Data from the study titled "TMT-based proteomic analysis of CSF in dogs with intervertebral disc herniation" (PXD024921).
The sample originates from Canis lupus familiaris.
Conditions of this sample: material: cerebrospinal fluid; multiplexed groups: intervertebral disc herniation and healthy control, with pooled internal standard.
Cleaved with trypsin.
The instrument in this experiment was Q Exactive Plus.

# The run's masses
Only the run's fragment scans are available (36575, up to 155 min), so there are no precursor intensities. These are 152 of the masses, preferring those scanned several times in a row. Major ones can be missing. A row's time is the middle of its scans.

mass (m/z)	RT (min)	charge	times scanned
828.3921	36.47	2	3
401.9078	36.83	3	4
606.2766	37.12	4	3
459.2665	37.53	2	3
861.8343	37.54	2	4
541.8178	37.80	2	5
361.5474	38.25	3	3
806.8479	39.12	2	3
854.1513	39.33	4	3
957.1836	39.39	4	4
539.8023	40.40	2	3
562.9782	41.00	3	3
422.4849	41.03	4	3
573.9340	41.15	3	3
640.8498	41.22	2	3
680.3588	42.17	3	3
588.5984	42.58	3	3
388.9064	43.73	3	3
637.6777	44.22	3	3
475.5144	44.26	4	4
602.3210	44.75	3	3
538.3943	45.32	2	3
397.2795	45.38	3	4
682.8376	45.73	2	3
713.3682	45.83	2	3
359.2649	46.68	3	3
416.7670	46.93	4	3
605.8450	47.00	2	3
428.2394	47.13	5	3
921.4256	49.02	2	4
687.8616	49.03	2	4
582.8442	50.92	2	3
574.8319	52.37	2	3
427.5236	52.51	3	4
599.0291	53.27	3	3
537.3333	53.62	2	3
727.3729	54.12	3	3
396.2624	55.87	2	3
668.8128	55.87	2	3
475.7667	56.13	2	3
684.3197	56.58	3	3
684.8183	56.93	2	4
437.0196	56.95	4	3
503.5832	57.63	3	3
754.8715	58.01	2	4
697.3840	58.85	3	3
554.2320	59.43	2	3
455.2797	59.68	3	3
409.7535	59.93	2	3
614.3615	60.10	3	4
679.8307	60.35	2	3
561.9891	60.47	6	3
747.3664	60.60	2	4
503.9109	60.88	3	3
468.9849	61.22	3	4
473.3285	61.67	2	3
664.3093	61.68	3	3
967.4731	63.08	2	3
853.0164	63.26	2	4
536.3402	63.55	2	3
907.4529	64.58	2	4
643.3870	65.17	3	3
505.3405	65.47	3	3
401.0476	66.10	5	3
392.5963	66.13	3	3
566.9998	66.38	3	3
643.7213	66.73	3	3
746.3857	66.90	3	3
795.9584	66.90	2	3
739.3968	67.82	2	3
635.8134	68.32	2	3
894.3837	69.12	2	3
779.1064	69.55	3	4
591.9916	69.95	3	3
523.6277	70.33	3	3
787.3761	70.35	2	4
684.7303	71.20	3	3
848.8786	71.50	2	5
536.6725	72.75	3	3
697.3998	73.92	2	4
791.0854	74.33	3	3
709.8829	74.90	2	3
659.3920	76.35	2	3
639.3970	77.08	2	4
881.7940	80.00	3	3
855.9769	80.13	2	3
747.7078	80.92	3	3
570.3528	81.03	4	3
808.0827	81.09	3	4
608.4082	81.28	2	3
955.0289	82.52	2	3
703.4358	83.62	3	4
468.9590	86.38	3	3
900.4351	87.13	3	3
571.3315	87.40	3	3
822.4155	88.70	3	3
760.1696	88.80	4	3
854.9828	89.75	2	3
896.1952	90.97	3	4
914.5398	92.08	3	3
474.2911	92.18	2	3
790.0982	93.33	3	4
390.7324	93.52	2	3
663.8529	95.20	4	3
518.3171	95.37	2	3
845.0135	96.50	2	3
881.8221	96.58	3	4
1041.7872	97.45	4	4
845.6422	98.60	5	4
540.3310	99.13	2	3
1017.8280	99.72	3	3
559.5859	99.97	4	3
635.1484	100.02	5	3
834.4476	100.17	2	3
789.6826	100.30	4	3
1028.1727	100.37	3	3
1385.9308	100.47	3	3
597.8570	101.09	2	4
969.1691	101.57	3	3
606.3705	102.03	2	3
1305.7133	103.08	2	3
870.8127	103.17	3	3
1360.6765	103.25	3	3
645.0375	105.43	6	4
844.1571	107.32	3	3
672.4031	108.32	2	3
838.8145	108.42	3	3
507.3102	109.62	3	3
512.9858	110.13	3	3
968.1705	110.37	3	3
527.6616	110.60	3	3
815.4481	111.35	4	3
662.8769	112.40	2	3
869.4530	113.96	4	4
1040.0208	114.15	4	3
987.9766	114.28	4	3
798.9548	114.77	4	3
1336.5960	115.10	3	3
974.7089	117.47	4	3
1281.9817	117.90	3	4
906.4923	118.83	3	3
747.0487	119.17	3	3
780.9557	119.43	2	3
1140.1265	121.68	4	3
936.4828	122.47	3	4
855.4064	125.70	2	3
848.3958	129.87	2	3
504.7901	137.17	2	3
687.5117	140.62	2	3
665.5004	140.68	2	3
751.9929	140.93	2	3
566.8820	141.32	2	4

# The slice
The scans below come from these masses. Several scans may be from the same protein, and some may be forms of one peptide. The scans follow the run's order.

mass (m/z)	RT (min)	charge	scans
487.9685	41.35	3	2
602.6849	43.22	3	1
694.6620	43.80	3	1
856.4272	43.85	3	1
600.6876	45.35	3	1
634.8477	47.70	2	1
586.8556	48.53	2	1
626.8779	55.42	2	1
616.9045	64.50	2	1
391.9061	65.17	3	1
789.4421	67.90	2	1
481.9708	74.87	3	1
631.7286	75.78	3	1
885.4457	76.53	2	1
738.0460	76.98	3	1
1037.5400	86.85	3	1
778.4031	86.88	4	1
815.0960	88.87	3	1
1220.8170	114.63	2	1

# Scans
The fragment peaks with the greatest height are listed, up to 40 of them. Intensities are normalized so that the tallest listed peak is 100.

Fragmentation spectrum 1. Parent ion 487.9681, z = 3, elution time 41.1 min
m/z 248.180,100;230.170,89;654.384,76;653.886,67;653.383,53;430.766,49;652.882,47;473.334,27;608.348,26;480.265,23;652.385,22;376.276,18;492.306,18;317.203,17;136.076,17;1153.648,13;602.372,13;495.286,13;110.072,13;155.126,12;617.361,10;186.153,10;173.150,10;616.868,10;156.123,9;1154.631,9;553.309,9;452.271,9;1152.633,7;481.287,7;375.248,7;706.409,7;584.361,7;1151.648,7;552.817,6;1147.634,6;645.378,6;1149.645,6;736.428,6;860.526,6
Peaks accounted for:
376.276,y1
473.334,y2
602.372,y3
860.526,b4
430.766,b4++
495.286,b5++
584.361,y3-H2O
230.170,intact tag
Plausible peptides:
#1 (tmt)-GK(tmt)TDEPK(tmt) | 95%

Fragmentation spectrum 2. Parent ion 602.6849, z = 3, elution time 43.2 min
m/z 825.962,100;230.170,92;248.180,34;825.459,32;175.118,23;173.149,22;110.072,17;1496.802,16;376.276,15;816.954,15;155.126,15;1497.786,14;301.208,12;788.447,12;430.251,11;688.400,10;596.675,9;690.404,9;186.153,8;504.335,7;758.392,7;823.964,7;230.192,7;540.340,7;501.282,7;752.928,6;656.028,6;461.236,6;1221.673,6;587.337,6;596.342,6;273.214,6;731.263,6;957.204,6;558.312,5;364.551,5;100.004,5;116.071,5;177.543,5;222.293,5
Peaks accounted for:
376.276,y1
504.335,y2
690.404,y4
688.400,y9++
752.928,y10++
301.208,b1
430.251,b2
501.282,b3
558.312,b4
758.392,b6
273.214,a1
596.342,precursor-H2O+++
596.675,precursor-NH3+++
230.170,intact tag
Plausible peptides:
#1 (tmt)-AEAGAEK(tmt)GEQK(tmt) at M+1 | 99%

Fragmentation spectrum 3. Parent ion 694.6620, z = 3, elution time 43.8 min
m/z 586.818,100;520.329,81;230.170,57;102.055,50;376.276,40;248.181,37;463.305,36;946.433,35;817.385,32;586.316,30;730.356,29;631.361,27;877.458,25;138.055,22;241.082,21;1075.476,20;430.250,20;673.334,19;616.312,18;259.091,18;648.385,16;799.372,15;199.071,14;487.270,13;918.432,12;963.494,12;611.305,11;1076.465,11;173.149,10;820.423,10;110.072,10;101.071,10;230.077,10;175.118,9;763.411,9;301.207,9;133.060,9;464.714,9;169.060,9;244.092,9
Peaks accounted for:
376.276,y1
463.305,y2
520.329,y3
648.385,y4
763.411,y5
820.423,y6
877.458,y7
301.207,b1
430.250,b2
487.270,b3
616.312,b4
673.334,b5
730.356,b6
817.385,b7
946.433,b8
1075.476,b9
631.361,y4-NH3
799.372,b7-H2O
918.432,a8
230.077,internal GGD
241.082,internal EE-H2O
244.092,internal DQ
259.091,internal EE
101.071,imm(Q)
102.055,imm(E)
230.170,intact tag
Plausible peptides:
#1 (tmt)-AEGEGGSEEEGGDQGSK(tmt) at M+1 | 99%

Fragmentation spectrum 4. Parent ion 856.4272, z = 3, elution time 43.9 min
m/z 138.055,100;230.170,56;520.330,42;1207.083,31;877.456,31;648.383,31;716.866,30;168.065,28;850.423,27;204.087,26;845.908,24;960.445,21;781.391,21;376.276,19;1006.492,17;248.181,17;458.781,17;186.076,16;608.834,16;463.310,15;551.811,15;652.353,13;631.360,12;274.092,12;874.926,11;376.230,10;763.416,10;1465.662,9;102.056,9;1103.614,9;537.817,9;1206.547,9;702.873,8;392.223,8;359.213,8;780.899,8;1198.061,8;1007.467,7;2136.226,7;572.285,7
Peaks accounted for:
376.276,y1
463.310,y2
520.330,y3
648.383,y4
763.416,y5
877.456,y7
1006.492,y8
1465.662,y13
359.213,b1
458.781,b4++
551.811,b6++
608.834,b8++
652.353,b9++
716.866,b10++
781.391,b11++
845.908,b12++
960.445,b15++
631.360,y4-NH3
850.423,precursor-H2O+++
102.056,imm(E)
230.170,intact tag
Plausible peptides:
#1 (tmt)-EK(tmt)AEGEGGSEEEGGDQGSK(tmt) | 99%

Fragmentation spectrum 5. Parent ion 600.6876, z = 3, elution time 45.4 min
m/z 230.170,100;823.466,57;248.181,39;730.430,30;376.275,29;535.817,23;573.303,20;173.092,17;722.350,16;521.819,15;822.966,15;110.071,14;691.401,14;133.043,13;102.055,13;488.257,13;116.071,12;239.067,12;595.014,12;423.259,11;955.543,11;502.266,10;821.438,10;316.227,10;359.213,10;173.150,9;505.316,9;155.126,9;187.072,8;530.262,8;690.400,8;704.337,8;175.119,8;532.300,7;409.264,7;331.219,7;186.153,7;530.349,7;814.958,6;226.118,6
Peaks accounted for:
376.275,y1
505.316,y2
730.430,y4
955.543,y6
359.213,b1
488.257,b2
423.259,b3++
535.817,b5++
331.219,a1
595.014,precursor-NH3+++
102.055,imm(E)
230.170,intact tag
Plausible peptides:
#1 (tmt)-EEK(tmt)PQPQEK(tmt) | 99%

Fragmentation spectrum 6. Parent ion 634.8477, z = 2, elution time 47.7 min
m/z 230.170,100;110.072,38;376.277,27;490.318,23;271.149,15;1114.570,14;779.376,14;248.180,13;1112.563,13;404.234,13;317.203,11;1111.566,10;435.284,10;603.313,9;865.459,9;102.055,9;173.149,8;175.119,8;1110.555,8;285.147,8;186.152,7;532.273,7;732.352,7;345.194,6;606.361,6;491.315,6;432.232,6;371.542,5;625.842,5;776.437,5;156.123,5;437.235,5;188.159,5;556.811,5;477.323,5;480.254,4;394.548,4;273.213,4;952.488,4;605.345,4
Peaks accounted for:
376.277,y1
490.318,y2
605.345,y3
865.459,y5
952.488,y6
317.203,b1
404.234,b2
779.376,b5
625.842,precursor-H2O++
230.170,intact tag
Plausible peptides:
#1 (tmt)-SSPYDNK(tmt) | 98%

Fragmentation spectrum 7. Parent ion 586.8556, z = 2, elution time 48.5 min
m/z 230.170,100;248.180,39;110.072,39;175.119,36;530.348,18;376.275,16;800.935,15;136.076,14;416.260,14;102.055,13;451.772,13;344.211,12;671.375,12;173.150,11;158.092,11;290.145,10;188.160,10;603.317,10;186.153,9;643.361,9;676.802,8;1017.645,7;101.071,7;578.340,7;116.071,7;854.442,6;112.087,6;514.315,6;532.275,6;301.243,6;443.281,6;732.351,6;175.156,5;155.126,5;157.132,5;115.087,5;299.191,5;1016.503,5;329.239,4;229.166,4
Peaks accounted for:
376.275,y1
530.348,y3
344.211,b1
443.281,b2
514.315,b3
643.361,b4
578.340,precursor-NH3++
102.055,imm(E)
230.170,intact tag
Plausible peptides:
#1 (tmt)-NVAEPGK(tmt) | 90%

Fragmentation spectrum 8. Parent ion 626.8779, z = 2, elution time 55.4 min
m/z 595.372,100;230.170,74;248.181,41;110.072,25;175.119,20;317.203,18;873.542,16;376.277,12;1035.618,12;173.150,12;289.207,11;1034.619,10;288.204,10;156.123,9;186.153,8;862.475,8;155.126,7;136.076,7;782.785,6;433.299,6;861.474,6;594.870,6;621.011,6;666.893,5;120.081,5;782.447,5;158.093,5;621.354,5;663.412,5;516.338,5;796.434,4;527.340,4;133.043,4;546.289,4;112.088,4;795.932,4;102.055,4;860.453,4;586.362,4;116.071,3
Peaks accounted for: nothing assigned
Plausible peptides: unknown

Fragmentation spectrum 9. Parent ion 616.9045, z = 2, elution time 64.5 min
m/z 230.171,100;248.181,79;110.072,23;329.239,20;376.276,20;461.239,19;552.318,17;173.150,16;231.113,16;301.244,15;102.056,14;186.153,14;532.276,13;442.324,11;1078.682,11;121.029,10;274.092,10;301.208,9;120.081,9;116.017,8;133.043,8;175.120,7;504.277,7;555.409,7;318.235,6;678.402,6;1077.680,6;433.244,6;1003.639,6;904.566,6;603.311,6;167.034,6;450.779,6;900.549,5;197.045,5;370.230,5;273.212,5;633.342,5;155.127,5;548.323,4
Peaks accounted for:
376.276,y1
904.566,y7
329.239,b1
442.324,b2
301.244,a1
230.171,intact tag
Plausible peptides:
#1 (tmt)-VIVTGASK(tmt) | 40%
#2 other | 60%

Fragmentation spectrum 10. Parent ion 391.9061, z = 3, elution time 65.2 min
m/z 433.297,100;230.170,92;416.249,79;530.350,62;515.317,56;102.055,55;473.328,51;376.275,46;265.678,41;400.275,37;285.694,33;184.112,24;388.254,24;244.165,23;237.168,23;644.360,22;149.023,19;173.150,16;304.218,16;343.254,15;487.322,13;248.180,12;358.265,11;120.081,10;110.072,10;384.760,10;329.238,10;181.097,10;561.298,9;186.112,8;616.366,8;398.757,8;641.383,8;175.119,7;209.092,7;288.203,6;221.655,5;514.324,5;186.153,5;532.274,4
Peaks accounted for:
376.275,y1
433.297,y2
530.350,y3
265.678,y3++
514.324,b3
358.265,y1-H2O
641.383,y4-H2O
102.055,imm(E)
230.170,intact tag
Plausible peptides:
#1 (tmt)-NVAEPGK(tmt) at M+1 | 90%

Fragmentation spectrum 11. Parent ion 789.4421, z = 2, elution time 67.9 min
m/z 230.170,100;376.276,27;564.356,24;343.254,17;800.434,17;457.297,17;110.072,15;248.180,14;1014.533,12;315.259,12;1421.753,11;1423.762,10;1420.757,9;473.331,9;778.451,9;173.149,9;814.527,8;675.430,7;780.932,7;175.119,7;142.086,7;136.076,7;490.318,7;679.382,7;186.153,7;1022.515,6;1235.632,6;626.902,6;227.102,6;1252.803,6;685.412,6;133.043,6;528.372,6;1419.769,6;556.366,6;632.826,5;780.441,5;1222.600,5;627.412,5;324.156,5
Peaks accounted for:
376.276,y1
564.356,y3
679.382,y4
778.451,y5
1022.515,y7
1235.632,y9
343.254,b1
457.297,b2
556.366,b3
685.412,b4
800.434,b5
1014.533,b7
315.259,a1
528.372,a3
780.441,precursor-H2O++
780.932,precursor-NH3++
230.170,intact tag
Plausible peptides:
#1 (tmt)-LNVEDVDSTK(tmt) | 99%

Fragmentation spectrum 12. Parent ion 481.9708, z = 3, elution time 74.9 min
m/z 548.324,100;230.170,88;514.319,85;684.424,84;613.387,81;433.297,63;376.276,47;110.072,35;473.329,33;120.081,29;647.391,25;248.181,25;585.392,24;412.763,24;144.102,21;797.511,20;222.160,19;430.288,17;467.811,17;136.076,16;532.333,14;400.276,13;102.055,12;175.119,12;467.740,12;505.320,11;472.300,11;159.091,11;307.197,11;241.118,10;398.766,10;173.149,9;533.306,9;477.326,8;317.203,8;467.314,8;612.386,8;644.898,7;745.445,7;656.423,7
Peaks accounted for:
376.276,y1
433.297,y2
548.324,y3
647.391,y4
400.276,b2
514.319,b3
613.387,b4
684.424,b5
797.511,b6
585.392,a4
230.170,intact tag
Plausible peptides:
#1 (tmt)-GINVALVN(deam)GK(tmt) | 99%

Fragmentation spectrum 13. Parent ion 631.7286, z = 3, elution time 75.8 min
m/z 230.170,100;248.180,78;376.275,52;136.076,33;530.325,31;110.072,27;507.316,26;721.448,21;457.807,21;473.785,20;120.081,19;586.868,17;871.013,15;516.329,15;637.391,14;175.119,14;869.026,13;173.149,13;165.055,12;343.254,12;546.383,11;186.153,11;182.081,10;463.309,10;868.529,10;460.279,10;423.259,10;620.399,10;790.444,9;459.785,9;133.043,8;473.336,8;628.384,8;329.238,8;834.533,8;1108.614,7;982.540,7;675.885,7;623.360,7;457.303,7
Peaks accounted for:
376.275,y1
507.316,y2
620.399,y3
721.448,y4
834.533,y5
423.259,b3++
473.785,b4++
530.325,b5++
586.868,b6++
637.391,b7++
628.384,b7-H2O++
230.170,intact tag
Plausible peptides:
#1 (tmt)-EK(tmt)ETLITIMK(tmt) | 99%

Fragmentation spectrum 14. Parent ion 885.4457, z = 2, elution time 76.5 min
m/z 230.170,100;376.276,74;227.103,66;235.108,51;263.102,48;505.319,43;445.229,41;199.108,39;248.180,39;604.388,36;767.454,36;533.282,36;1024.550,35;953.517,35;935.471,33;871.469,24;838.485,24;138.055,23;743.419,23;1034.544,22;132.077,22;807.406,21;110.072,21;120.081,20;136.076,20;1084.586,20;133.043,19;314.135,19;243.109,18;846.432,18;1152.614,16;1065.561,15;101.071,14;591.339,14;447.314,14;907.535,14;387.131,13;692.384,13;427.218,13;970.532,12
Peaks accounted for:
376.276,y1
505.319,y2
604.388,y3
767.454,y4
838.485,y5
953.517,y6
1024.550,y7
1152.614,y8
263.102,b2
235.108,a2
101.071,imm(Q)
120.081,imm(F)
136.076,imm(Y)
230.170,intact tag
Plausible peptides:
#1 DFINQQADAYVEK(tmt) | 99%

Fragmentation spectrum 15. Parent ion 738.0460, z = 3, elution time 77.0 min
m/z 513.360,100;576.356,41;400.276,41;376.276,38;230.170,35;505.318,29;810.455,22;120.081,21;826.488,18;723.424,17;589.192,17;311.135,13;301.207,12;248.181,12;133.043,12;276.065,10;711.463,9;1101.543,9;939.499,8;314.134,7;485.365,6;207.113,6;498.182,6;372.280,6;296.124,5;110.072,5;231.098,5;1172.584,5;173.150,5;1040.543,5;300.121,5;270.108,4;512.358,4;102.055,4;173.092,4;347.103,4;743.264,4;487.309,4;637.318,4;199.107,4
Peaks accounted for:
376.276,y1
505.318,y2
576.356,y3
723.424,y4
810.455,y5
939.499,y6
1040.543,y7
301.207,b1
400.276,b2
513.360,b3
711.463,b5
826.488,b6
1101.543,b8
1172.584,b9
487.309,y2-H2O
372.280,a2
485.365,a3
173.092,internal AT
199.107,internal PT
231.098,internal TE
276.065,internal DC(cam)
296.124,internal PTD-H2O
314.134,internal PTD
347.103,internal C(cam)DA
589.192,internal PTDC(cam)D
102.055,imm(E)
120.081,imm(F)
133.043,imm(C(cam))
230.170,intact tag
Plausible peptides:
#1 (tmt)-AVIPTDC(cam)DATESFAEK(tmt) | 99%

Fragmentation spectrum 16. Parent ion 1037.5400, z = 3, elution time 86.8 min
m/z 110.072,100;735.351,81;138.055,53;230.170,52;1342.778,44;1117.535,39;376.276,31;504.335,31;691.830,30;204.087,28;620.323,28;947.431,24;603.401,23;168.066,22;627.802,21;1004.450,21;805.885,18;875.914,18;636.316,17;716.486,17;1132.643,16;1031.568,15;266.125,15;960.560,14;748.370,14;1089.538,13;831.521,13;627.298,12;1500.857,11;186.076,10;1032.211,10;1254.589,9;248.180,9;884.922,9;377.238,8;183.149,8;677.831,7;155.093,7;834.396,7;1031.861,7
Peaks accounted for:
376.276,y1
504.335,y2
603.401,y3
716.486,y4
831.521,y5
960.560,y6
1132.643,y8
1342.778,y10
1500.857,y12
377.238,b1
620.323,b3
735.351,b4
947.431,b6
1004.450,b7
1117.535,b8
1254.589,b9
627.802,b9++
691.830,b10++
748.370,b11++
805.885,b12++
834.396,b13++
884.922,b14++
875.914,b14-H2O++
1089.538,a8
1031.861,precursor-NH3+++
266.125,internal HQ
627.298,internal PLTAED
110.072,imm(H)
230.170,intact tag
Plausible peptides:
#1 (tmt)-FQDDPDGLHQLDGTPLTAEDIVQK(tmt) | 99%

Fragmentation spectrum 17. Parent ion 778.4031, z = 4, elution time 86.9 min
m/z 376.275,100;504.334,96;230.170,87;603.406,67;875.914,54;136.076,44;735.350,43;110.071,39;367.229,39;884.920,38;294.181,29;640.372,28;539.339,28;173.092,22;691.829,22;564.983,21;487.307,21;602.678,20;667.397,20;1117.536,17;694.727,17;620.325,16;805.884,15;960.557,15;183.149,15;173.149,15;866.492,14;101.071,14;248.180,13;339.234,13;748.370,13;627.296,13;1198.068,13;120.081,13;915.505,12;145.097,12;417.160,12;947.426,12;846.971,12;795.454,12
The same neutral mass as scan 16, at another charge and at about the same time. The peaks in common include that scan's b10++, b11++, b12++, b14++, y1, y2, y3 and y6.
Peaks accounted for:
376.275,y1
504.334,y2
603.406,y3
960.557,y6
620.325,b3
735.350,b4
947.426,b6
1117.536,b8
691.829,b10++
748.370,b11++
805.884,b12++
884.920,b14++
1198.068,b20++
487.307,y2-NH3
875.914,b14-H2O++
145.097,internal TA-CO
173.092,internal TA
417.160,internal TAED
627.296,internal PLTAED
101.071,imm(Q)
110.071,imm(H)
120.081,imm(F)
230.170,intact tag
Plausible peptides:
#1 (tmt)-FQDDPDGLHQLDGTPLTAEDIVQK(tmt) | 99%

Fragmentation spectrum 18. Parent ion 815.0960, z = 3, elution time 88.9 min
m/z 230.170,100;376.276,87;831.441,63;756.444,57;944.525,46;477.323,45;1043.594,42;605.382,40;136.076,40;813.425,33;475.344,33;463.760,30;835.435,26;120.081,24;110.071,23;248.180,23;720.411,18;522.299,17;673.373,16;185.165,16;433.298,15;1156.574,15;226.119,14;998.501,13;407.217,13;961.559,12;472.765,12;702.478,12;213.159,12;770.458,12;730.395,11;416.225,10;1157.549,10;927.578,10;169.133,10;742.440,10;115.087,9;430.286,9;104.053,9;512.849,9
Peaks accounted for:
376.276,y1
477.323,y2
605.382,y4
720.411,y5
835.435,y6
998.501,y7
1156.574,y9
430.286,b2
673.373,b4
730.395,b5
831.441,b6
944.525,b7
1043.594,b8
813.425,b6-H2O
185.165,internal IV-CO
213.159,internal IV
104.053,imm(M)
136.076,imm(Y)
230.170,intact tag
Plausible peptides:
#1 (tmt)-SIQDGTIVLMGTYDDGATK(tmt) | 99%

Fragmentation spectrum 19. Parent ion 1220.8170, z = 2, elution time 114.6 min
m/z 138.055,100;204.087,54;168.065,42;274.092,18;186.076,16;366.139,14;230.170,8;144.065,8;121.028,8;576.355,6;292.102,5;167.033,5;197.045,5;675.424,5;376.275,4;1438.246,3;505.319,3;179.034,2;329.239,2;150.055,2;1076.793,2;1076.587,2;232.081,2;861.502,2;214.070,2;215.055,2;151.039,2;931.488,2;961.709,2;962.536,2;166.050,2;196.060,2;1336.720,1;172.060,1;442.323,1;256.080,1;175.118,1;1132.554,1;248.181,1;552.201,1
Peaks accounted for: nothing assigned
Plausible peptides: no confident match

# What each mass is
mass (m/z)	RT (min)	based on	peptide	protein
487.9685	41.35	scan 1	(tmt)-GK(tmt)TDEPK(tmt)	SCG3
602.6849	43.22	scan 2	(tmt)-AEAGAEK(tmt)GEQK(tmt) at M+1	NEFM
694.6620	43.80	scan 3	(tmt)-AEGEGGSEEEGGDQGSK(tmt) at M+1	NEFM
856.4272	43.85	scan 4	(tmt)-EK(tmt)AEGEGGSEEEGGDQGSK(tmt)	NEFM
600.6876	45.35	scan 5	(tmt)-EEK(tmt)PQPQEK(tmt)	NEFM
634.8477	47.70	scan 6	(tmt)-SSPYDNK(tmt)	SCG3
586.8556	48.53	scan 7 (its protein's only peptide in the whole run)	(tmt)-NVAEPGK(tmt)	WAP four-disulfide core domain protein 1 (A0A8C0LW42) (rests on one peptide)
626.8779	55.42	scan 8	unknown	-
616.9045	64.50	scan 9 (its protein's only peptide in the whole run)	(tmt)-VIVTGASK(tmt) (only a guess)	HSD11B1, if the peptide is right (rests on one peptide)
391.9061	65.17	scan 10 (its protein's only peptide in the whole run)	(tmt)-NVAEPGK(tmt) at M+1	WAP four-disulfide core domain protein 1 (A0A8C0LW42) (rests on one peptide)
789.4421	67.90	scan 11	(tmt)-LNVEDVDSTK(tmt)	SCG3
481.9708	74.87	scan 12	(tmt)-GINVALVN(deam)GK(tmt)	FAM3C
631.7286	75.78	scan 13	(tmt)-EK(tmt)ETLITIMK(tmt)	SCG3
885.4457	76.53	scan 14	DFINQQADAYVEK(tmt)	SCG3
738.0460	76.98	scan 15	(tmt)-AVIPTDC(cam)DATESFAEK(tmt)	HRG
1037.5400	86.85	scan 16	(tmt)-FQDDPDGLHQLDGTPLTAEDIVQK(tmt)	SCG3
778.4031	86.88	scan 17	(tmt)-FQDDPDGLHQLDGTPLTAEDIVQK(tmt)	SCG3
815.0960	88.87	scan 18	(tmt)-SIQDGTIVLMGTYDDGATK(tmt)	FAM3C
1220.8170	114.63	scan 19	unknown	-

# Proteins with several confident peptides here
- Scans 1, 6, 11, 13, 14, 16 and 17: 6 peptides of Secretogranin-3 (SCG3, A0A8C0TMW7). These scans cover residues 214-230, 249-272, 413-422, 512-518 and 554-566 of its 584 residues.
- Scans 2, 3, 4 and 5: 4 peptides of Neurofilament medium chain (NEFM, A0A8C0T9J8). These scans cover residues 854-864, 932-940 and 945-963 of its 1085 residues.
- Scans 12 and 18: 2 peptides of FAM3 metabolism regulating signaling molecule C (FAM3C, A0A8C0NGK3). These scans cover residues 103-112 and 138-156 of its 227 residues.